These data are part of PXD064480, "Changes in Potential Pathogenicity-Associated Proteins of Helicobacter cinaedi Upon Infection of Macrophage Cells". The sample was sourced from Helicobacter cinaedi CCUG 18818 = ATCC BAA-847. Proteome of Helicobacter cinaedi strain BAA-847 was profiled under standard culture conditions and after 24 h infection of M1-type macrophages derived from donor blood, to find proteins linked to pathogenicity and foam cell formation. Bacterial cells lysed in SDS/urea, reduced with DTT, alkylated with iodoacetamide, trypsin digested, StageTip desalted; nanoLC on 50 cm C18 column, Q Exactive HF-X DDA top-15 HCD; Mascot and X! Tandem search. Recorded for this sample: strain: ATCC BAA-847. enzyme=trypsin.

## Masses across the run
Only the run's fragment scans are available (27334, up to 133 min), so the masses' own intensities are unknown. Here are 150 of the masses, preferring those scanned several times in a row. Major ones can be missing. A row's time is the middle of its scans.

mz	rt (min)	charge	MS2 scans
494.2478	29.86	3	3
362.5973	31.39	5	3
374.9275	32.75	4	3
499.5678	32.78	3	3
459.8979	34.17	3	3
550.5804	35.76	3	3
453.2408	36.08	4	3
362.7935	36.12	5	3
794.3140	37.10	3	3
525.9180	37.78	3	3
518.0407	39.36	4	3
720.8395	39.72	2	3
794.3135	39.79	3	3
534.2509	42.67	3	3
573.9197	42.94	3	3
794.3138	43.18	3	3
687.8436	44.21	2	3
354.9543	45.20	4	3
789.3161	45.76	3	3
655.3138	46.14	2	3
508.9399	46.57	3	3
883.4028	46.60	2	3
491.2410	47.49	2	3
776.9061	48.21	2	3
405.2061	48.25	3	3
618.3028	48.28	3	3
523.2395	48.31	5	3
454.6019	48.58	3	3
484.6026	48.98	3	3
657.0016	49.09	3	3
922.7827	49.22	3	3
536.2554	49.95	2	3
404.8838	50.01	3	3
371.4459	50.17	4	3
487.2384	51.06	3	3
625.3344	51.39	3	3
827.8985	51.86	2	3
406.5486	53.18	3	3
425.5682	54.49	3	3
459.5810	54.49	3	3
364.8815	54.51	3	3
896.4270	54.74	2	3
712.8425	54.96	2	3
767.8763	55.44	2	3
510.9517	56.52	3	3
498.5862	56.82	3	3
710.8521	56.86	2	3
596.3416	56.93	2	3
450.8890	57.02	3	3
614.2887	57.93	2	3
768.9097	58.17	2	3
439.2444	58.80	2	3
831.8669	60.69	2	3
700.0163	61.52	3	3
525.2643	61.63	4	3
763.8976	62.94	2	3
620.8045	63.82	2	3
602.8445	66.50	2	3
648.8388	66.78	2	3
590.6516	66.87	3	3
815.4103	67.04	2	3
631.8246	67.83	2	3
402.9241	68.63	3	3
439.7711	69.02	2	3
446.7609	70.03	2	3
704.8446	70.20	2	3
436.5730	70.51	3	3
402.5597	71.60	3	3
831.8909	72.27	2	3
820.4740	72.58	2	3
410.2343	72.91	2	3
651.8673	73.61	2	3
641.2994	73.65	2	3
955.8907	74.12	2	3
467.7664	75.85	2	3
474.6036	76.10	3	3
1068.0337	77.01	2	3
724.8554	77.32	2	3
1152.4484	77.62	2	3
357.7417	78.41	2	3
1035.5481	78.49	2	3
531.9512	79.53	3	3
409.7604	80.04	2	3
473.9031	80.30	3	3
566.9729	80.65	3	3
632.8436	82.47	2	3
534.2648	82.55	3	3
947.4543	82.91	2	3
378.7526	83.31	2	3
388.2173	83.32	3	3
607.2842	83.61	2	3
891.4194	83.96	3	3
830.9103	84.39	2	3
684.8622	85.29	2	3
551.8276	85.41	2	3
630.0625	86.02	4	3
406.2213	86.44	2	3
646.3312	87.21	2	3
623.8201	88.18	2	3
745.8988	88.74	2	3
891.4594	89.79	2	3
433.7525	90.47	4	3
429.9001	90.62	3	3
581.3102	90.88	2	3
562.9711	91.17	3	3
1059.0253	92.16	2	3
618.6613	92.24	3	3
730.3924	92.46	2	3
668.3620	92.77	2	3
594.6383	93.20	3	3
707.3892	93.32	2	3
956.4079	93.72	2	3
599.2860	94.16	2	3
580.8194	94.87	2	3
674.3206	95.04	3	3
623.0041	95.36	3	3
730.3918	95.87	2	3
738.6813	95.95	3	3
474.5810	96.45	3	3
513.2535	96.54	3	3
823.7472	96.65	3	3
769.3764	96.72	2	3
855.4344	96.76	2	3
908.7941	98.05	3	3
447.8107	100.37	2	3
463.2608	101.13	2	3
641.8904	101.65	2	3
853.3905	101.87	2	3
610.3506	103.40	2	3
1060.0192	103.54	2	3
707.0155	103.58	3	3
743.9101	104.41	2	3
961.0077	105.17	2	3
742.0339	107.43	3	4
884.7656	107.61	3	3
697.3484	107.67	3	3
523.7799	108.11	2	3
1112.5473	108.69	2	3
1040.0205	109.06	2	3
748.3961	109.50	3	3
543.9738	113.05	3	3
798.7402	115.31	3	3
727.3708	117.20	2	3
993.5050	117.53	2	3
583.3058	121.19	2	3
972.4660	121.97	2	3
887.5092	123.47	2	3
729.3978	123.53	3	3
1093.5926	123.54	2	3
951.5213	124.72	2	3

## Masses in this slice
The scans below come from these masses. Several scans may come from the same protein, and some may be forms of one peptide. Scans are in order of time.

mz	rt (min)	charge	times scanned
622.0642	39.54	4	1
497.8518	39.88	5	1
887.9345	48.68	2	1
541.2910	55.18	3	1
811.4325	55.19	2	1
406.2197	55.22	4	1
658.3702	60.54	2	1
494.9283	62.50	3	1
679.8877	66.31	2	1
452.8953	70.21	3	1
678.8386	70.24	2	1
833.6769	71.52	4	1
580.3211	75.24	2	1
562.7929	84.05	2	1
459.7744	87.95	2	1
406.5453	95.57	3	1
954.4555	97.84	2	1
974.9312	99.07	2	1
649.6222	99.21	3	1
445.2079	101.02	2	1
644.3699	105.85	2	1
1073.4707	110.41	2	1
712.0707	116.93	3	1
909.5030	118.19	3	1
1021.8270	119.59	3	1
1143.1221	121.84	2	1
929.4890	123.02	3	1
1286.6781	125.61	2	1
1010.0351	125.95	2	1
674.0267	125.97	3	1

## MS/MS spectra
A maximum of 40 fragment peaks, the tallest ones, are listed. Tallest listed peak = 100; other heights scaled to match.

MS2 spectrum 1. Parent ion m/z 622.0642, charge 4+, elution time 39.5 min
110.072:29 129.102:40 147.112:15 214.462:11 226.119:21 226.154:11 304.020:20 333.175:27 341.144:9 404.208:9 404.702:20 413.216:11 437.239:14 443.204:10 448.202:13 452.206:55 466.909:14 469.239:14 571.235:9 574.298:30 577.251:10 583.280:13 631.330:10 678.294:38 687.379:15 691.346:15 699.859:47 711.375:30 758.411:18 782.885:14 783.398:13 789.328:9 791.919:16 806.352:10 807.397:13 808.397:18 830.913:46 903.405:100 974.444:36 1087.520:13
Labelled peaks: y1 (147.112), y3 (333.175), y4 (448.202), y5 (577.251), y6 (678.294), y7 (806.352), y8 (903.405), y8 2+ (452.206), y9 (974.444), y10 (1087.520), y15 2+ (830.913), b2 (226.154), b4 (469.239), b5 (583.280), b6 (711.375), b7 2+ (413.216), b11 2+ (631.330), b12 2+ (699.859), b12 3+ (466.909), b14 2+ (791.919), y1-H2O (129.102), y7-NH3 (789.328), y8-H2O 2+ (443.204), b4-H2O 2+ (226.119), b7-NH3 (808.397), b7-H2O 2+ (404.208), b7-NH3 2+ (404.702), b12-NH3 2+ (691.346), b14-NH3 2+ (783.398), internal PQD (341.144), internal PPIE (437.239), internal PQTEN[Deamidated] (571.235), internal PPIEH (574.298), internal PPIEHI (687.379), imm(H) (110.072)
Potential peptides:
1. KPQDNKNPPIEHIAPQTEN[Deamidated]GEK	0.98
Protein: DUF262 domain-containing protein (HCBAA847_0288, A0AAI8ML04)

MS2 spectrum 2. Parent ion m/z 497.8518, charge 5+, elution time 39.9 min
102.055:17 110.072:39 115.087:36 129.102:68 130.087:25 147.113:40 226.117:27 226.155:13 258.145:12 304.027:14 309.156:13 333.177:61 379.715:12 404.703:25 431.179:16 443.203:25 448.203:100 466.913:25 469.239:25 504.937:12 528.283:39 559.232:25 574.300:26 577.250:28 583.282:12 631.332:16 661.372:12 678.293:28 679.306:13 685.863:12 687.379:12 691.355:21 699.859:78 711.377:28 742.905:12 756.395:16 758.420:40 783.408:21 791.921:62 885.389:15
The same neutral mass as scan 1, in a different charge state and at about the same time. Recurring here: scan 1's b12 2+, b12 3+, b14 2+, y1, y3, y4, y5 and y6.
Labelled peaks: y1 (147.113), y3 (333.177), y4 (448.203), y5 (577.250), y6 (678.293), b2 (226.155), b4 (469.239), b5 (583.282), b6 (711.377), b11 2+ (631.332), b12 2+ (699.859), b12 3+ (466.913), b13 2+ (756.395), b14 2+ (791.921), b14 3+ (528.283), y1-H2O (129.102), y1-NH3 (130.087), y2-H2O (258.145), y4-NH3 (431.179), y5-H2O (559.232), y8-H2O (885.389), y8-H2O 2+ (443.203), b4-H2O 2+ (226.117), b7-NH3 2+ (404.703), b14-NH3 2+ (783.408), internal NPP (309.156), internal PPIEH (574.300), internal PPIEHI (687.379), imm(E) (102.055), imm(H) (110.072)
Potential peptides:
1. KPQDNKNPPIEHIAPQTEN[Deamidated]GEK	0.98
Protein: DUF262 domain-containing protein (HCBAA847_0288, A0AAI8ML04)

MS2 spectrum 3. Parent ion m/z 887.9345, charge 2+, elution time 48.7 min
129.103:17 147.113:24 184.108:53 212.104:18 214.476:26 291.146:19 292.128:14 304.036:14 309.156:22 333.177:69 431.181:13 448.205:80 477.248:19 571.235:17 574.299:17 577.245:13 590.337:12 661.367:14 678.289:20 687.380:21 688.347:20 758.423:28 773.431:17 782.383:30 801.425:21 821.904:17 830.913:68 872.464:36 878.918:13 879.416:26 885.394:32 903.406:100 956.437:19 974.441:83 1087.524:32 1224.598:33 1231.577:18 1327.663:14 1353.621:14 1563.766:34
Compared with scan 2, this peptide measures about 710.37 Da lighter. Shared peaks include that scan's y1, y3, y4, y5 and y6.
Labelled peaks: y1 (147.113), y3 (333.177), y4 (448.205), y5 (577.245), y6 (678.289), y8 (903.406), y9 (974.441), y10 (1087.524), y11 (1224.598), y12 (1353.621), y14 (1563.766), y14 2+ (782.383), y15 2+ (830.913), b2 (212.104), b3 (309.156), b6 (688.347), b7 (801.425), b8 (872.464), b12 (1327.663), y1-H2O (129.103), y4-NH3 (431.181), y8-H2O (885.394), y9-H2O (956.437), y15-H2O 2+ (821.904), b3-H2O (291.146), b3-NH3 (292.128), a2 (184.108), a7 (773.431), p-H2O 2+ (878.918), p-NH3 2+ (879.416), internal PIEH (477.248), internal PQTEN[Deamidated] (571.235), internal PPIEH (574.299), internal PIEHIA (661.367), internal PPIEHI (687.380)
Potential peptides:
1. NPPIEHIAPQTEN[Deamidated]GEK	0.99
Protein: DUF262 domain-containing protein (HCBAA847_0288, A0AAI8ML04)

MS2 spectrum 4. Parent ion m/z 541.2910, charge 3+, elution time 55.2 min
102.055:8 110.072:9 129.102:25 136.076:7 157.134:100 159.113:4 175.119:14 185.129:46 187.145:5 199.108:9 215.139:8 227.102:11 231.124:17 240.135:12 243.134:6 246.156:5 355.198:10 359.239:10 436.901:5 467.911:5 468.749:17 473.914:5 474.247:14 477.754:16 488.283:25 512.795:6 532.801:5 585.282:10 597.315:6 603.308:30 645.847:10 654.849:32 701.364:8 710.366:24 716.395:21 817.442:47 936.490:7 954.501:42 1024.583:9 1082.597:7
Labelled peaks: y1 (175.119), y2 (246.156), y3 (359.239), y4 (488.283), y5 (603.308), y6 (716.395), y7 (817.442), y8 (954.501), y8 2+ (477.754), y9 (1082.597), y11 2+ (654.849), y11 3+ (436.901), b2 (185.129), y8-H2O (936.490), y8-H2O 2+ (468.749), y9-H2O 2+ (532.801), y10-H2O 2+ (597.315), y11-H2O 2+ (645.847), y12-H2O 2+ (710.366), a2 (157.134), internal TL-CO (187.145), internal EP-CO (199.108), internal TL (215.139), internal EP (227.102), internal LE (243.134), internal PEK (355.198), imm(E) (102.055), imm(H) (110.072)
Potential peptides:
1. ALEPEKHTLDEIAR	0.99
Protein: DUF262 domain-containing protein (HCBAA847_0288, A0AAI8ML04)

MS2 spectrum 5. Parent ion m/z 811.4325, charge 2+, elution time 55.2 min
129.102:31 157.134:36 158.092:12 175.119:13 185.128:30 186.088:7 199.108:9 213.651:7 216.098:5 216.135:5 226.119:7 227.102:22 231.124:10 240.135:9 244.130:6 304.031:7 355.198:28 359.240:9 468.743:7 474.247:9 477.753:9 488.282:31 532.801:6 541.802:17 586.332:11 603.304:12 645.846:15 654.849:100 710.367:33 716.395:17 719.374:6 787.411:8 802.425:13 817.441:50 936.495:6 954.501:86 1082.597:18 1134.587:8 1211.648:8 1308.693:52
Same neutral mass as scan 4, at another charge and at about the same time. The peaks in common include scan 4's y4, y5, y6, y7, y8, y8 2+, y9 and y11 2+.
Labelled peaks: y1 (175.119), y3 (359.240), y4 (488.282), y5 (603.304), y6 (716.395), y7 (817.441), y8 (954.501), y8 2+ (477.753), y9 (1082.597), y9 2+ (541.802), y10 (1211.648), y11 (1308.693), y11 2+ (654.849), y12 2+ (719.374), b2 (185.128), b10 (1134.587), y1-NH3 (158.092), y8-H2O (936.495), y9-H2O 2+ (532.801), y11-H2O 2+ (645.846), y12-H2O 2+ (710.367), b7-H2O (787.411), a2 (157.134), p-H2O 2+ (802.425), internal EP-CO (199.108), internal EP (227.102), internal PEK (355.198)
Potential peptides:
1. ALEPEKHTLDEIAR	0.99
Protein: DUF262 domain-containing protein (HCBAA847_0288, A0AAI8ML04)

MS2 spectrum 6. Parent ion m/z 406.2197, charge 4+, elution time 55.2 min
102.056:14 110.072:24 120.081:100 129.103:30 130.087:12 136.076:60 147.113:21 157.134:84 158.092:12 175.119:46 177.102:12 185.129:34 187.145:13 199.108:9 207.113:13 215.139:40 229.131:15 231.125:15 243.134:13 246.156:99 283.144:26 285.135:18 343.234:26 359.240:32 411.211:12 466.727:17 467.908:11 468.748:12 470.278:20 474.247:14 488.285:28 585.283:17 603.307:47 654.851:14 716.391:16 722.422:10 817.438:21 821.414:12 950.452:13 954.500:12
The same neutral mass as scan 5, at another charge and at about the same time. Shared peaks include that scan's y1, y3, y4, y5, y6, y7, y8 and y11 2+.
Labelled peaks: y1 (175.119), y2 (246.156), y3 (359.240), y4 (488.285), y5 (603.307), y6 (716.391), y7 (817.438), y8 (954.500), y11 2+ (654.851), b2 (185.129), y1-NH3 (158.092), y2-NH3 (229.131), y4-H2O (470.278), y8-H2O 2+ (468.748), a2 (157.134), internal TL-CO (187.145), internal TL (215.139), internal LE (243.134), imm(E) (102.056), imm(H) (110.072)
Potential peptides:
1. ALEPEKHTLDEIAR	0.99
Protein: DUF262 domain-containing protein (HCBAA847_0288, A0AAI8ML04)

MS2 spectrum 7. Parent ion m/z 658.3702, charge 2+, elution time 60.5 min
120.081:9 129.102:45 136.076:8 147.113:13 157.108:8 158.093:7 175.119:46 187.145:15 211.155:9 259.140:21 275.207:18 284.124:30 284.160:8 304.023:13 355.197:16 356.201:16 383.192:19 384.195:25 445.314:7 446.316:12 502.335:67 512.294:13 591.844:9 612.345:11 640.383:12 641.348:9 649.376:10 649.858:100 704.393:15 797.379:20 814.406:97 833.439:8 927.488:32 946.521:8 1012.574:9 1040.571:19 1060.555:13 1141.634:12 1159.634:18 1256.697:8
Labelled peaks: y1 (175.119), y4 (502.335), y6 (704.393), y7 (833.439), y8 (946.521), y9 (1060.555), y10 (1159.634), b5 (612.345), b7 (814.406), b8 (927.488), b9 (1040.571), y1-H2O (157.108), y1-NH3 (158.093), y2-NH3 (259.140), b7-NH3 (797.379), a9 (1012.574), p-NH3 2+ (649.858)
Potential peptides:
1. RVNLESDIITR	0.99
Protein: Riboflavin synthase (ribC, A0AAI8QI26)

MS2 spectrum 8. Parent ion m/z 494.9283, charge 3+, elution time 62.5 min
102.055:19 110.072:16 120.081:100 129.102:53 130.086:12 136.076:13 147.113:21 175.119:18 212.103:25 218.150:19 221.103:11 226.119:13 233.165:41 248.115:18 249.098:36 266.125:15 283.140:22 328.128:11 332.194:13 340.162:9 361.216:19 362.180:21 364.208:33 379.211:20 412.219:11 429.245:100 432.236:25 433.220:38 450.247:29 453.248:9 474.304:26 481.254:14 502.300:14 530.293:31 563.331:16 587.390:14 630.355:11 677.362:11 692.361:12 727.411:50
Labelled peaks: y1 (147.113), y2 (218.150), y3 (332.194), y4 (429.245), y5 (530.293), y6 (677.362), b2 (266.125), b3 (379.211), b4 (450.247), b5 (563.331), y1-H2O (129.102), y1-NH3 (130.086), y4-NH3 (412.219), b2-H2O (248.115), b2-NH3 (249.098), b3-NH3 (362.180), b4-H2O (432.236), b4-NH3 (433.220), internal PN (212.103), internal PNA (283.140), imm(E) (102.055), imm(H) (110.072), imm(F) (120.081)
Potential peptides:
1. QHIAIENFTPNAK	0.99
Protein: Riboflavin synthase (ribC, A0AAI8QI26)

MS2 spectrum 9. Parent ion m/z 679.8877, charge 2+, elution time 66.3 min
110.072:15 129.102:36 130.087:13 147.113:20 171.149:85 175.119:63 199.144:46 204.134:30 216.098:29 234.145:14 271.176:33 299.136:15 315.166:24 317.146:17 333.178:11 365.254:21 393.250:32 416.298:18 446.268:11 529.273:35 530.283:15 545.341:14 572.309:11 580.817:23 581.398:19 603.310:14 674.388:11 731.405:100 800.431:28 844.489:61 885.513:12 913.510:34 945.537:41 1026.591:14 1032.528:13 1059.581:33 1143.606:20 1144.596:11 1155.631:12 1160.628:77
Labelled peaks: y1 (147.113), y2 (204.134), y3 (333.178), b9 (1026.591), b10 (1155.631), y1-H2O (129.102), y1-NH3 (130.087), y3-H2O (315.166)
Potential peptides:
1. VSRLISEIQEGK	0.65
2. VSRLISEQIEGK	0.05
Protein: Solute-binding protein family 3/N-terminal domain-containing protein (HCCG_00070, A0ABN0B7X0), if the peptide is right

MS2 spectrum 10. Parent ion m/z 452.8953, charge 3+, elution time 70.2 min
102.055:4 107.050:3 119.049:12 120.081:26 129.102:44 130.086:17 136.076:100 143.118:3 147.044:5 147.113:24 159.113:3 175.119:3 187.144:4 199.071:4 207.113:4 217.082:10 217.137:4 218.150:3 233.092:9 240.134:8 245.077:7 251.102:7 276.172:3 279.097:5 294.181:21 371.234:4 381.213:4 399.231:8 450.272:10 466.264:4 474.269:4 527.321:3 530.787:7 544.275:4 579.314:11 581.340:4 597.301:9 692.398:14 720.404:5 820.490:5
Labelled peaks: y1 (147.113), y2 (294.181), y4 (450.272), y5 (579.314), y6 (692.398), y7 (820.490), y10 2+ (597.301), b2 (279.097), y1-H2O (129.102), y1-NH3 (130.086), y2-H2O (276.172), y8-H2O 2+ (466.264), y9-H2O 2+ (530.787), a2 (251.102), internal DE-CO (217.082), internal DE (245.077), imm(E) (102.055), imm(F) (120.081), imm(Y) (136.076)
Potential peptides:
1. YDEEKLEGVFK	0.99
Protein: DUF262 domain-containing protein (HCBAA847_0288, A0AAI8ML04)

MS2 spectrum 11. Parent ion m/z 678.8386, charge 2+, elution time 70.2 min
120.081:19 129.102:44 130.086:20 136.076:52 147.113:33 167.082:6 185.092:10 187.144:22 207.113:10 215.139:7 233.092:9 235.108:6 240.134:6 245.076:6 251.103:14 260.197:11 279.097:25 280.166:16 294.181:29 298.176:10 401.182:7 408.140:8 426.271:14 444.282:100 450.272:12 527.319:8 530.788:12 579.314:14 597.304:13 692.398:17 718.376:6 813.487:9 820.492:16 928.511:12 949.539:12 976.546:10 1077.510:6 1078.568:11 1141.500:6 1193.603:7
Same neutral mass as scan 10, in a different charge state and at about the same time. Recurring here: scan 10's b2, y1, y2, y4, y5, y6, y7 and y10 2+.
Labelled peaks: y1 (147.113), y2 (294.181), y4 (450.272), y5 (579.314), y6 (692.398), y7 (820.492), y8 (949.539), y9 (1078.568), y10 (1193.603), y10 2+ (597.304), b2 (279.097), b3 (408.140), y1-H2O (129.102), y1-NH3 (130.086), y9-H2O 2+ (530.788), a2 (251.103), internal DE (245.076), imm(F) (120.081), imm(Y) (136.076)
Potential peptides:
1. YDEEKLEGVFK	0.99
Protein: DUF262 domain-containing protein (HCBAA847_0288, A0AAI8ML04)

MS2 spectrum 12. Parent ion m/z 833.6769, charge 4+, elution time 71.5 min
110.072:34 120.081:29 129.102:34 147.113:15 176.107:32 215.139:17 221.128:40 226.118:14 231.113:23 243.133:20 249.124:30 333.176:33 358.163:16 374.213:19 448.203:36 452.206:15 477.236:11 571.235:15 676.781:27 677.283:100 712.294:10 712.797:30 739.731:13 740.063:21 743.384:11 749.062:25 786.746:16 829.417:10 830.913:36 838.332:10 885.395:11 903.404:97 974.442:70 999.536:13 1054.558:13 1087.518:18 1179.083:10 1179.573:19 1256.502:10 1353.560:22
Against scan 1, the neutral mass is about 846.45 Da heavier. Recurring here: scan 1's y1, y3, y4, y8, y8 2+, y9, y10 and y15 2+. Moved by the same mass, divided by the ion's charge: that scan's b11 2+ to 1054.558 (b18 2+ here), b12 3+ to 749.062 (b19 3+ here).
Labelled peaks: y1 (147.113), y3 (333.176), y4 (448.203), y8 (903.404), y8 2+ (452.206), y9 (974.442), y10 (1087.518), y15 2+ (830.913), y21 2+ (1179.083), b2 (249.124), b4 (477.236), b18 2+ (1054.558), b19 3+ (749.062), b20 3+ (786.746), y1-H2O (129.102), y8-H2O (885.395), b2-H2O (231.113), a2 (221.128), p-NH3 4+ (829.417), internal TL (215.139), internal PQ (226.118), internal EI (243.133), internal LDE (358.163), internal PQTEN[Deamidated] (571.235), imm(H) (110.072), imm(F) (120.081)
Potential peptides:
1. FTLDEIKKPQDNKNPPIEHIAPQTEN[Deamidated]GEK	0.90
Protein: DUF262 domain-containing protein (HCBAA847_0288, A0AAI8ML04)

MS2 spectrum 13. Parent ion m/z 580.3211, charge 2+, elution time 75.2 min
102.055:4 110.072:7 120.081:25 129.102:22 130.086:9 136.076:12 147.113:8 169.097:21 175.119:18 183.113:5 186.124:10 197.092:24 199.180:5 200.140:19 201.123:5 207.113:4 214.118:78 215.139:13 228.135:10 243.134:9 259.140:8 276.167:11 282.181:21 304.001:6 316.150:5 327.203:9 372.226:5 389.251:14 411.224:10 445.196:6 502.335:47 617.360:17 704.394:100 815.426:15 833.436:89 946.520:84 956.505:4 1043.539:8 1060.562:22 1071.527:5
Compared with scan 7, the neutral mass is about 156.10 Da lighter. Recurring here: that scan's y1, y4, y6, y7, y8 and y9.
Labelled peaks: y1 (175.119), y2 (276.167), y3 (389.251), y4 (502.335), y5 (617.360), y6 (704.394), y7 (833.436), y8 (946.520), y9 (1060.562), b2 (214.118), b3 (327.203), y2-NH3 (259.140), y3-NH3 (372.226), y7-H2O (815.426), y9-NH3 (1043.539), b2-NH3 (197.092), a2 (186.124), internal NL-CO (200.140), internal IT (215.139), internal NL (228.135), internal LE (243.134), internal SDI (316.150), internal LESD (445.196), imm(E) (102.055)
Potential peptides:
1. VNLESDIITR	0.99
Protein: Riboflavin synthase (ribC, A0AAI8QI26)

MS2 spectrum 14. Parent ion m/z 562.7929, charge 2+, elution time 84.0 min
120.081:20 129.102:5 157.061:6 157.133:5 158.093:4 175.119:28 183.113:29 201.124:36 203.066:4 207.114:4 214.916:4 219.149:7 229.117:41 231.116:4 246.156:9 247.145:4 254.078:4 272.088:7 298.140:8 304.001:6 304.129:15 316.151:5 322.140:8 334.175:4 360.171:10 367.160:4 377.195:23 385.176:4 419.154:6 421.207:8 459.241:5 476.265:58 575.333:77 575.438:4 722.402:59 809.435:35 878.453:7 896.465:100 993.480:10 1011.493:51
Labelled peaks: y1 (175.119), y2 (246.156), y3 (377.195), y4 (476.265), y5 (575.333), y6 (722.402), y7 (809.435), y8 (896.465), y9 (1011.493), b2 (229.117), b3 (316.151), y1-NH3 (158.093), y3-NH3 (360.171), y4-NH3 (459.241), y8-H2O (878.453), y9-H2O (993.480), b3-H2O (298.140), b4-H2O (385.176), a2 (201.124), internal DS (203.066), internal FV-CO (219.149), internal VM (231.116), internal FV (247.145), internal SSF-H2O (304.129), internal SSF (322.140), internal SFV (334.175), internal SSFV (421.207), imm(F) (120.081)
Potential peptides:
1. LDSSFVVMAR	0.99
Protein: 2-methylisocitrate lyase (prpB, A0AAI8MNY6)

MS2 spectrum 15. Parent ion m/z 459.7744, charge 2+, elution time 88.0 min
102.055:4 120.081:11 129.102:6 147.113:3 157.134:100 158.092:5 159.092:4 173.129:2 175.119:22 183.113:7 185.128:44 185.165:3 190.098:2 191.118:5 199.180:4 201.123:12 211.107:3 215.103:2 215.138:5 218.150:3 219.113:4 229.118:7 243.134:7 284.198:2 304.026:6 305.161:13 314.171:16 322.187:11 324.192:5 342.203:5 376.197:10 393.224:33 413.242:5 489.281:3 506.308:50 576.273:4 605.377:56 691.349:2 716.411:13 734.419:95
Labelled peaks: y1 (175.119), y2 (322.187), y3 (393.224), y4 (506.308), y5 (605.377), y6 (734.419), b2 (185.128), b3 (314.171), b4 (413.242), y1-NH3 (158.092), y2-NH3 (305.161), y3-NH3 (376.197), y4-NH3 (489.281), y6-H2O (716.411), a2 (157.134), internal AF-CO (191.118), internal EV-CO (201.123), internal EV-H2O (211.107), internal LE-CO (215.138), internal AF (219.113), internal EV (229.118), internal LE (243.134), internal VIA (284.198), internal LEV-H2O (324.192), internal LEV (342.203), imm(E) (102.055), imm(F) (120.081)
Potential peptides:
1. ALEVIAFR	0.99
Protein: DUF262 domain-containing protein (HCBAA847_0288, A0AAI8ML04)

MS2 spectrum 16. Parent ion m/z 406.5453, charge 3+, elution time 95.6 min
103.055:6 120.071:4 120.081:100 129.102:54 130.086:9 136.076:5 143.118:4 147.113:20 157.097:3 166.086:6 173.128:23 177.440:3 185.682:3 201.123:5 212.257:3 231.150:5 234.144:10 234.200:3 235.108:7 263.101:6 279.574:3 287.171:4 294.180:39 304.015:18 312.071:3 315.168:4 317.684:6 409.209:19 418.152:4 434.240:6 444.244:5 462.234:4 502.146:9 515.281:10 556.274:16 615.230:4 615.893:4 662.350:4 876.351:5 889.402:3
Labelled peaks: y1 (147.113), y2 (294.180), y3 (409.209), y4 (556.274), y7 (889.402), b2 (201.123), b4 (444.244), b5 (515.281), b6 (662.350), y1-H2O (129.102), y1-NH3 (130.086), a2 (173.128), internal FD-CO (235.108), internal FD (263.101), internal KDA (315.168), internal KDAF (462.234), imm(F) (120.081)
Potential peptides:
1. SLKDAFFDFK	0.99
Protein: DUF262 domain-containing protein (HCBAA847_0288, A0AAI8ML04)

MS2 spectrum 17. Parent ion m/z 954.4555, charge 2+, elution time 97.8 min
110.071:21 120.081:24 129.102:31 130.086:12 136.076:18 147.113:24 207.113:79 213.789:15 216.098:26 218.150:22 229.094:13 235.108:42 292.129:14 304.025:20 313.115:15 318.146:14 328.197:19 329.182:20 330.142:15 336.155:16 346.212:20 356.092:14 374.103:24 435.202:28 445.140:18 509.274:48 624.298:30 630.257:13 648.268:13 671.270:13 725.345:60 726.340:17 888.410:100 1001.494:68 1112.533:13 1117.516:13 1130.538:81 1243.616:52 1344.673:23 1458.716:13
Labelled peaks: y1 (147.113), y2 (218.150), y3 (346.212), y4 (509.274), y5 (624.298), y6 (725.345), y7 (888.410), y8 (1001.494), y9 (1130.538), y10 (1243.616), y11 (1344.673), y12 (1458.716), b2 (235.108), b3 (336.155), y1-H2O (129.102), y1-NH3 (130.086), y3-H2O (328.197), y3-NH3 (329.182), y9-H2O (1112.533), b3-H2O (318.146), b6-NH3 (648.268), a2 (207.113), internal TN (216.098), internal NN (229.094), internal YQ (292.129), internal TNN (330.142), imm(F) (120.081), imm(Y) (136.076)
Potential peptides:
1. SFTNNTLEIYTDYQAK	0.99
Protein: Riboflavin synthase (ribC, A0AAI8QI26)

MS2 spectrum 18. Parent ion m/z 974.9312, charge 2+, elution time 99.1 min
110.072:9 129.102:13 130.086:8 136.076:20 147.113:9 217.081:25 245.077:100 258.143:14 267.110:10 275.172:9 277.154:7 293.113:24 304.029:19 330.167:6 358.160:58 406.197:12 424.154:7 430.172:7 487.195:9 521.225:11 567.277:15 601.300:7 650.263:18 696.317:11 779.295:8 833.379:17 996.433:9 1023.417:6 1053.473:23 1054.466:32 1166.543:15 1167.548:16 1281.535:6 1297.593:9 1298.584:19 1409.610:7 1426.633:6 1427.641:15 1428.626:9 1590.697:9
Labelled peaks: y1 (147.113), y2 (275.172), y4 (567.277), y5 (696.317), y6 (833.379), y7 (996.433), y8 (1053.473), y9 (1166.543), y10 (1297.593), y11 (1426.633), b2 (245.077), b3 (358.160), b4 (521.225), b5 (650.263), y1-H2O (129.102), y1-NH3 (130.086), y2-NH3 (258.143), y11-NH3 (1409.610), a2 (217.081), a3 (330.167), internal HE (267.110), internal LY (277.154), internal YE (293.113), internal ELY (406.197), internal YEM (424.154), internal YHE (430.172), internal GYHE (487.195), imm(H) (110.072), imm(Y) (136.076), y9 isotope (1167.548), y11 isotope (1427.641)
Potential peptides:
1. DELYEMLGYHEYEQK selected as M+2	0.99
Protein: 2-methylisocitrate lyase (prpB, A0AAI8MNY6)

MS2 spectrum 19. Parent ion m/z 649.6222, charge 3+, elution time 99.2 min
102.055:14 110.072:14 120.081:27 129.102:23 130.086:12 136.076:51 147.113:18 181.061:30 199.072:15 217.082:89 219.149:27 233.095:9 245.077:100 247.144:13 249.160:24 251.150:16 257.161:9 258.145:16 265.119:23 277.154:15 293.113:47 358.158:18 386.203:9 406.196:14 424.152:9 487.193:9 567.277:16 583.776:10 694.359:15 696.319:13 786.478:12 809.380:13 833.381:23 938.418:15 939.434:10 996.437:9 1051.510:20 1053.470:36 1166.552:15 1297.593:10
Labelled peaks: y1 (147.113), y4 (567.277), y5 (696.319), y6 (833.381), y7 (996.437), y8 (1053.470), y9 (1166.552), y9 2+ (583.776), y10 (1297.593), b2 (245.077), b3 (358.158), y1-H2O (129.102), y1-NH3 (130.086), y2-H2O (257.161), y2-NH3 (258.145), y3-H2O (386.203), a2 (217.082), internal LY-CO (249.160), internal YE-CO (265.119), internal LY (277.154), internal YE (293.113), internal ELY (406.196), internal YEM (424.152), internal GYHE (487.193), imm(E) (102.055), imm(H) (110.072), imm(Y) (136.076)
Potential peptides:
1. DELYEMLGYHEYEQK	0.99
Protein: 2-methylisocitrate lyase (prpB, A0AAI8MNY6)

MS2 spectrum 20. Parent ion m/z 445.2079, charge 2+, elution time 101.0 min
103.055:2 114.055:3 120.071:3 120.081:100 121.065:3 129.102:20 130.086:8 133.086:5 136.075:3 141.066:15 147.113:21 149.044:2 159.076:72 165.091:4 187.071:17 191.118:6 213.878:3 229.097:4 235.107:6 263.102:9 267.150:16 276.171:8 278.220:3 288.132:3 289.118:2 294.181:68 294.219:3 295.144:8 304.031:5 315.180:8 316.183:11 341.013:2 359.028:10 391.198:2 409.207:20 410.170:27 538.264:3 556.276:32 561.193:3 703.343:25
Compared with scan 16, this peptide measures about 328.21 Da lighter. Shared peaks include that scan's y1, y2, y3 and y4. Shifted by that mass: that scan's b5 to 187.071 (b2 here).
Labelled peaks: y1 (147.113), y2 (294.181), y3 (409.207), y4 (556.276), y5 (703.343), b2 (187.071), y1-H2O (129.102), y1-NH3 (130.086), y2-H2O (276.171), y3-H2O (391.198), y4-H2O (538.264), a2 (159.076), internal FD-CO (235.107), internal FD (263.102), internal FF-CO (267.150), internal FF (295.144), internal FFD (410.170), imm(F) (120.081)
Potential peptides:
1. DAFFDFK	0.99
Protein: DUF262 domain-containing protein (HCBAA847_0288, A0AAI8ML04)

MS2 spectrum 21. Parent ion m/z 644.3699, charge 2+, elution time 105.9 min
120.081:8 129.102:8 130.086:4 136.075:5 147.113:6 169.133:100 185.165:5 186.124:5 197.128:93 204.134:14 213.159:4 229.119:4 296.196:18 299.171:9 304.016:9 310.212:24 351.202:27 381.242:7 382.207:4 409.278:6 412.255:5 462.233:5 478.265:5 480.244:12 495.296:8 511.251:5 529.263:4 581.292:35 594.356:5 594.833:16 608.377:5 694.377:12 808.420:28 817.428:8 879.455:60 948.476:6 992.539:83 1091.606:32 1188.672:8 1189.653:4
Labelled peaks: y1 (147.113), y2 (204.134), y3 (351.202), y4 (480.244), y5 (581.292), y6 (694.377), y7 (808.420), y8 (879.455), y9 (992.539), y10 (1091.606), y11 2+ (594.833), b2 (197.128), b3 (296.196), b4 (409.278), b6 (594.356), y1-H2O (129.102), y1-NH3 (130.086), y2-H2O (186.124), y4-H2O (462.233), a2 (169.133), internal VL-CO (185.165), internal VL (213.159), internal LAN (299.171), internal PVL (310.212), internal LANI (412.255), internal PVLANI (608.377), imm(F) (120.081)
Potential peptides:
1. VPVLANITEFGK	0.99
Protein: 2-methylisocitrate lyase (prpB, A0AAI8MNY6)

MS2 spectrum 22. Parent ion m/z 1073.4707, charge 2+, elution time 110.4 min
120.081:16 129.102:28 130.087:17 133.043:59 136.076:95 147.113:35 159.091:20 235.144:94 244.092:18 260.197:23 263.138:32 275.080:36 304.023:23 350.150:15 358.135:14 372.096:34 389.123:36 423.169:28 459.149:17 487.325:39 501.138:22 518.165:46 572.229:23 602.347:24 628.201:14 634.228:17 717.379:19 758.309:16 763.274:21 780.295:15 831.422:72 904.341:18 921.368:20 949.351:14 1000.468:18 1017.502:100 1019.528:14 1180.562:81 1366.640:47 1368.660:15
Labelled peaks: y1 (147.113), y2 (260.197), y4 (487.325), y5 (602.347), y6 (717.379), y7 (831.422), y8 (1017.502), y9 (1180.562), y10 (1366.640), b2 (263.138), b3 (423.169), b6 (780.295), y1-H2O (129.102), y1-NH3 (130.087), y8-NH3 (1000.468), b5-NH3 (634.228), b6-NH3 (763.274), b7-NH3 (949.351), a2 (235.144), internal NE (244.092), internal C[Carbamidomethyl]N (275.080), internal WY (350.150), internal NNE (358.135), internal C[Carbamidomethyl]NN (389.123), internal NDDN (459.149), internal C[Carbamidomethyl]NNE (518.165), imm(C(cam)) (133.043), imm(Y) (136.076), imm(W) (159.091)
Potential peptides:
1. YVC[Carbamidomethyl]NNEWYWNDDNIIK	0.99
Protein: DUF262 domain-containing protein (HCBAA847_0288, A0AAI8ML04)

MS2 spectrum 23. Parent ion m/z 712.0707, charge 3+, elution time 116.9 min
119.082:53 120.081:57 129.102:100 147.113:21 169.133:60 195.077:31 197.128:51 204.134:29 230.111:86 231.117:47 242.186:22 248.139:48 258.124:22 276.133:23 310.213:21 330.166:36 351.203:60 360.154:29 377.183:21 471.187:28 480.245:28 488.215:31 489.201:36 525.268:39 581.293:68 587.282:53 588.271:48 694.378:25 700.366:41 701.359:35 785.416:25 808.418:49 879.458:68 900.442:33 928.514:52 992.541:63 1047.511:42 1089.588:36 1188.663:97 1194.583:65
Labelled peaks: y1 (147.113), y2 (204.134), y3 (351.203), y4 (480.245), y5 (581.293), y6 (694.378), y7 (808.418), y8 (879.458), y9 (992.541), y11 (1188.663), b2 (276.133), b3 (377.183), y1-H2O (129.102), b2-H2O (258.124), b3-NH3 (360.154), b4-H2O (488.215), b4-NH3 (489.201), b5-H2O (587.282), b5-NH3 (588.271), b6-H2O (700.366), b8-NH3 (928.514), a2 (248.139), internal VP-CO (169.133), internal VP (197.128), internal IK (242.186), internal PVL (310.213), internal TEV (330.166), imm(F) (120.081)
Potential peptides:
1. QFTEVIKVPVLANITEFGK selected as M+1	0.99
Protein: 2-methylisocitrate lyase (prpB, A0AAI8MNY6)

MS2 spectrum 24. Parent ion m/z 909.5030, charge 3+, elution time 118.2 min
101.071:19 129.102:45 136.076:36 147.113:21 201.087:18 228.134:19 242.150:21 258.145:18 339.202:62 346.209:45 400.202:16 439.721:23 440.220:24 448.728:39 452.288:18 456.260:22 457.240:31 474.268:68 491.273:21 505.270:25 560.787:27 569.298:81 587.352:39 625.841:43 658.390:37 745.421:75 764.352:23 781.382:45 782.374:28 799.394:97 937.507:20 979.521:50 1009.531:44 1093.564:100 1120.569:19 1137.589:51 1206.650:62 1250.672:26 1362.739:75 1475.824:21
Labelled peaks: y1 (147.113), y3 (346.209), y4 (474.268), y5 (587.352), y6 (658.390), y7 (745.421), y9 (979.521), y10 (1093.564), y11 (1206.650), y13 (1362.739), y14 (1475.824), b2 (201.087), b7 (799.394), b7 2+ (400.202), b8 2+ (448.728), b9 (1009.531), b9 2+ (505.270), b10 (1137.589), b10 2+ (569.298), b11 (1250.672), b11 2+ (625.841), y1-H2O (129.102), y2-NH3 (258.145), y4-H2O (456.260), y4-NH3 (457.240), b7-H2O (781.382), b7-NH3 (782.374), b8-H2O 2+ (439.721), b10-NH3 (1120.569), b10-NH3 2+ (560.787), internal IN (228.134), internal LQ (242.150), internal PLQ (339.202), internal PLQI (452.288), imm(Q) (101.071), imm(Y) (136.076), b8-H2O 2+ isotope (440.220)
Potential peptides:
1. EALKENNPLQIIGVINAYSAIQAQK selected as M+1	0.99
Protein: 2-methylisocitrate lyase (prpB, A0AAI8MNY6)

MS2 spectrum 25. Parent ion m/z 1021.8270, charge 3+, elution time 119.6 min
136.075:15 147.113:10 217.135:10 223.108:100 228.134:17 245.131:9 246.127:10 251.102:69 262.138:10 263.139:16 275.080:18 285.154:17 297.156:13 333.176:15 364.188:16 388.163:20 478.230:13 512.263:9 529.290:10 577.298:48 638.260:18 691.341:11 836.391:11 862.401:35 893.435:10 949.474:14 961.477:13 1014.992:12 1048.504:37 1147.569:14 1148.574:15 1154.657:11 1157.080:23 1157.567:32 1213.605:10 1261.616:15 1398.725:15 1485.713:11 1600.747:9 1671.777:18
Labelled peaks: y1 (147.113), y2 (262.138), y3 (333.176), y5 (577.298), y6 (691.341), y8 (862.401), y9 (961.477), y10 (1048.504), y11 (1147.569), y12 (1261.616), y14 (1485.713), y15 (1600.747), y16 (1671.777), y16 2+ (836.391), y18 2+ (949.474), y19 2+ (1014.992), y22 2+ (1157.080), y23 2+ (1213.605), b2 (251.102), b3 (364.188), b4 (478.230), b5 (638.260), a2 (223.108), internal LM-CO (217.135), internal LN (228.134), internal LM (245.131), internal NC[Carbamidomethyl] (275.080), internal IGN (285.154), internal LNC[Carbamidomethyl] (388.163), imm(Y) (136.075), y11 isotope (1148.574)
Potential peptides:
1. SYLNC[Carbamidomethyl]IGNLMLIADSHNVSVGNNPFADK	0.99
Protein: DUF262 domain-containing protein (HCBAA847_0288, A0AAI8ML04)

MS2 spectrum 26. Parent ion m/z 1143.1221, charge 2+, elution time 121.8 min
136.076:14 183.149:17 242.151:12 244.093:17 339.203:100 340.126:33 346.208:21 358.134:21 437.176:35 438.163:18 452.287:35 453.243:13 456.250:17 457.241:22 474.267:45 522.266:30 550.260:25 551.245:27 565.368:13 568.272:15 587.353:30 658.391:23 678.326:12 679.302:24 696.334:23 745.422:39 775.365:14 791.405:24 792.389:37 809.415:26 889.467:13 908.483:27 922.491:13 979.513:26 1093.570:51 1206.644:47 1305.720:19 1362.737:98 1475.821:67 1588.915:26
Labelled peaks: y3 (346.208), y4 (474.267), y5 (587.353), y6 (658.391), y7 (745.422), y8 (908.483), y10 (1093.570), y11 (1206.644), y13 (1362.737), y14 (1475.821), y15 (1588.915), b2 (244.093), b3 (358.134), b5 (568.272), b6 (696.334), b7 (809.415), b8 (922.491), b9 (979.513), b12 (1305.720), y4-NH3 (457.241), b3-H2O (340.126), b4-H2O (437.176), b4-NH3 (438.163), b5-H2O (550.260), b5-NH3 (551.245), b6-H2O (678.326), b6-NH3 (679.302), b7-H2O (791.405), b7-NH3 (792.389), internal LQ (242.151), internal PLQ (339.203), internal PLQI (452.287), internal NPLQ (453.243), internal PLQII (565.368), imm(Y) (136.076)
Potential peptides:
1. ENNPLQIIGVINAYSAIQAQK selected as M+1	0.99
Protein: 2-methylisocitrate lyase (prpB, A0AAI8MNY6)

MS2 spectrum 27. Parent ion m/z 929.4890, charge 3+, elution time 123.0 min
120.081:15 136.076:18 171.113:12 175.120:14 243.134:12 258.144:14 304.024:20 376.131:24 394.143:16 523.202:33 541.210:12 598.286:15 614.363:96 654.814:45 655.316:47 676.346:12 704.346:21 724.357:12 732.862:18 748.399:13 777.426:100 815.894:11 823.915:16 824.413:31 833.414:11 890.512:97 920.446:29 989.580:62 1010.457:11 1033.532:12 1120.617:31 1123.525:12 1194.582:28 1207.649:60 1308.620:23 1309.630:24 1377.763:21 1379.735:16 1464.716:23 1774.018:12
Labelled peaks: y1 (175.120), y6 (614.363), y7 (777.426), y8 (890.512), y9 (989.580), y10 (1120.617), y11 (1207.649), y13 (1377.763), b8 (1010.457), b10 (1194.582), b11 (1308.620), b11 2+ (654.814), b12 2+ (704.346), b13 (1464.716), b13 2+ (732.862), b15-H2O 2+ (823.915), b15-NH3 2+ (824.413), a2 (171.113), internal EL (243.134), internal GIS (258.144), imm(F) (120.081), imm(Y) (136.076), b11 2+ isotope (655.316), b11 isotope (1309.630)
Potential peptides:
1. TPYFTRDELANVGISMVLYPLSAAR selected as M+2	0.99
Protein: 2-methylisocitrate lyase (prpB, A0AAI8MNY6)

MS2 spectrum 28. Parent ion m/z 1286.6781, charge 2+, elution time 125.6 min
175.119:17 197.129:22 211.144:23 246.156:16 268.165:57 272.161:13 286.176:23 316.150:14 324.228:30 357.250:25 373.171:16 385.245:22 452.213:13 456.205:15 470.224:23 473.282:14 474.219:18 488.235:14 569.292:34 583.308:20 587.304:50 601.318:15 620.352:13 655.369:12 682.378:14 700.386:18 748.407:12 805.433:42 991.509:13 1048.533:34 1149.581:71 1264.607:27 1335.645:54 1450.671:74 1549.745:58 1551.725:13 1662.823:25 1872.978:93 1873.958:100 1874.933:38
Labelled peaks: y1 (175.119), y2 (246.156), y4 (473.282), y5 (620.352), y7 (748.407), y8 (805.433), y9 (991.509), y10 (1048.533), y11 (1149.581), y12 (1264.607), y13 (1335.645), y14 (1450.671), y15 (1549.745), y16 (1662.823), b3 (286.176), b4 (385.245), b6 (587.304), b7 (700.386), b2-H2O (197.129), b3-H2O (268.165), b6-H2O (569.292), b7-H2O (682.378), a4 (357.250), internal LP (211.144), internal TAV (272.161), internal SDL (316.150), internal LPL (324.228), internal AVSD (373.171)
Potential peptides:
1. ITAVSDLPLLVDADTGWGGAFNIAR	0.99
Protein: 2-methylisocitrate lyase (prpB, A0AAI8MNY6)

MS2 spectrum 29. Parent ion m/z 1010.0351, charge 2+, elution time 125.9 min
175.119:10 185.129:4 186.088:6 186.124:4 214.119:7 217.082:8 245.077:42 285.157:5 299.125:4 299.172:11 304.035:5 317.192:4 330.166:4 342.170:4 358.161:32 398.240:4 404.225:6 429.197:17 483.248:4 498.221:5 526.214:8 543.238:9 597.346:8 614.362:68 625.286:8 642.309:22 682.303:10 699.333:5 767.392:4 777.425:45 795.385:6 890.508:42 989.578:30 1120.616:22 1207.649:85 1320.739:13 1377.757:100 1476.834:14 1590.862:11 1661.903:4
Labelled peaks: y1 (175.119), y3 (317.192), y4 (404.225), y6 (614.362), y7 (777.425), y8 (890.508), y9 (989.578), y10 (1120.616), y11 (1207.649), y12 (1320.739), y13 (1377.757), y14 (1476.834), y15 (1590.862), y16 (1661.903), b2 (245.077), b3 (358.161), b4 (429.197), b5 (543.238), b6 (642.309), b7 (699.333), b5-NH3 (526.214), b6-NH3 (625.286), b7-NH3 (682.303), b8-NH3 (795.385), a2 (217.082), a3 (330.166), internal LA (185.129), internal AN (186.088), internal NV-CO (186.124), internal NV (214.119), internal ANV (285.157), internal LAN (299.172), internal LANV (398.240)
Potential peptides:
1. DELANVGISMVLYPLSAAR	0.99
Protein: 2-methylisocitrate lyase (prpB, A0AAI8MNY6)

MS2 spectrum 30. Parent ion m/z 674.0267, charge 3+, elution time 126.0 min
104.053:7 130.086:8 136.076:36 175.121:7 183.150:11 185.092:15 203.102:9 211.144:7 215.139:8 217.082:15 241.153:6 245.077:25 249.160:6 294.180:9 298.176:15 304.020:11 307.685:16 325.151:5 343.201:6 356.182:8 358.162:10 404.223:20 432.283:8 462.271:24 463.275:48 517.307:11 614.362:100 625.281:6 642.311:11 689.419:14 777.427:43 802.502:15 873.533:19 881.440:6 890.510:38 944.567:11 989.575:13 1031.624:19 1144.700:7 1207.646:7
Labelled peaks: y1 (175.121), y4 (404.223), y5 (517.307), y6 (614.362), y6 2+ (307.685), y7 (777.427), y8 (890.510), y9 (989.575), y11 (1207.646), b2 (245.077), b3 (358.162), b6 (642.311), b6-NH3 (625.281), b9-H2O (881.440), a2 (217.082), internal PL-CO (183.150), internal PL (211.144), internal PLS (298.176), imm(M) (104.053), imm(Y) (136.076)
Potential peptides:
1. DELANVGISMVLYPLSAAR selected as M+1	0.99
Protein: 2-methylisocitrate lyase (prpB, A0AAI8MNY6)

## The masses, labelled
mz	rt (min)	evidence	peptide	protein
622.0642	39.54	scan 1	KPQDNKNPPIEHIAPQTEN[Deamidated]GEK	DUF262 domain-containing protein (A0AAI8ML04)
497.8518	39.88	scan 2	KPQDNKNPPIEHIAPQTEN[Deamidated]GEK	DUF262 domain-containing protein (A0AAI8ML04)
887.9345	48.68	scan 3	NPPIEHIAPQTEN[Deamidated]GEK	DUF262 domain-containing protein (A0AAI8ML04)
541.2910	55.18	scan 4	ALEPEKHTLDEIAR	DUF262 domain-containing protein (A0AAI8ML04)
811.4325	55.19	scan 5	ALEPEKHTLDEIAR	DUF262 domain-containing protein (A0AAI8ML04)
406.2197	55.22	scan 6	ALEPEKHTLDEIAR	DUF262 domain-containing protein (A0AAI8ML04)
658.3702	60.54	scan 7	RVNLESDIITR	ribC
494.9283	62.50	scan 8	QHIAIENFTPNAK	ribC
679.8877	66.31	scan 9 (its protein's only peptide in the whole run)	VSRLISEIQEGK (uncertain)	Solute-binding protein family 3/N-terminal domain-containing protein (A0ABN0B7X0), if the peptide is right (rests on one peptide)
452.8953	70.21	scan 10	YDEEKLEGVFK	DUF262 domain-containing protein (A0AAI8ML04)
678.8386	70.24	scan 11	YDEEKLEGVFK	DUF262 domain-containing protein (A0AAI8ML04)
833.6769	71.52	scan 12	FTLDEIKKPQDNKNPPIEHIAPQTEN[Deamidated]GEK	DUF262 domain-containing protein (A0AAI8ML04)
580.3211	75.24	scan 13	VNLESDIITR	ribC
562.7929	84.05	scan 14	LDSSFVVMAR	prpB
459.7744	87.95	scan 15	ALEVIAFR	DUF262 domain-containing protein (A0AAI8ML04)
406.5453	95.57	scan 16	SLKDAFFDFK	DUF262 domain-containing protein (A0AAI8ML04)
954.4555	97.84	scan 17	SFTNNTLEIYTDYQAK	ribC
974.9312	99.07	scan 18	DELYEMLGYHEYEQK selected as M+2	prpB
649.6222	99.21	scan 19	DELYEMLGYHEYEQK	prpB
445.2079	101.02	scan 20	DAFFDFK	DUF262 domain-containing protein (A0AAI8ML04)
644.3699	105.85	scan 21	VPVLANITEFGK	prpB
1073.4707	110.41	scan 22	YVC[Carbamidomethyl]NNEWYWNDDNIIK	DUF262 domain-containing protein (A0AAI8ML04)
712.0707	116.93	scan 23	QFTEVIKVPVLANITEFGK selected as M+1	prpB
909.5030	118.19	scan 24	EALKENNPLQIIGVINAYSAIQAQK selected as M+1	prpB
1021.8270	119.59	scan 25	SYLNC[Carbamidomethyl]IGNLMLIADSHNVSVGNNPFADK	DUF262 domain-containing protein (A0AAI8ML04)
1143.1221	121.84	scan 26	ENNPLQIIGVINAYSAIQAQK selected as M+1	prpB
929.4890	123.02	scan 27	TPYFTRDELANVGISMVLYPLSAAR selected as M+2	prpB
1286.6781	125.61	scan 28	ITAVSDLPLLVDADTGWGGAFNIAR	prpB
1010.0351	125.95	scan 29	DELANVGISMVLYPLSAAR	prpB
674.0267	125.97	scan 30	DELANVGISMVLYPLSAAR selected as M+1	prpB

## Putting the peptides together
- Scans 1, 2, 3, 4, 5, 6, 10, 11, 12, 15, 16, 20, 22 and 25: 10 peptides of DUF262 domain-containing protein (HCBAA847_0288, A0AAI8ML04). These scans cover residues 302-311, 345-363, 396-425, 447-475 and 490-517 of its 563 residues.
- Scans 7, 8, 13 and 17: 4 peptides of Riboflavin synthase (ribC, A0AAI8QI26). These scans cover residues 14-29, 61-73 and 174-184 of its 213 residues.
- Scans 14, 18, 19, 21, 23, 24, 26, 27, 28, 29 and 30: 9 peptides of 2-methylisocitrate lyase (prpB, A0AAI8MNY6). These scans cover residues 10-34, 72-96, 146-155, 195-238 and 268-282 of its 291 residues.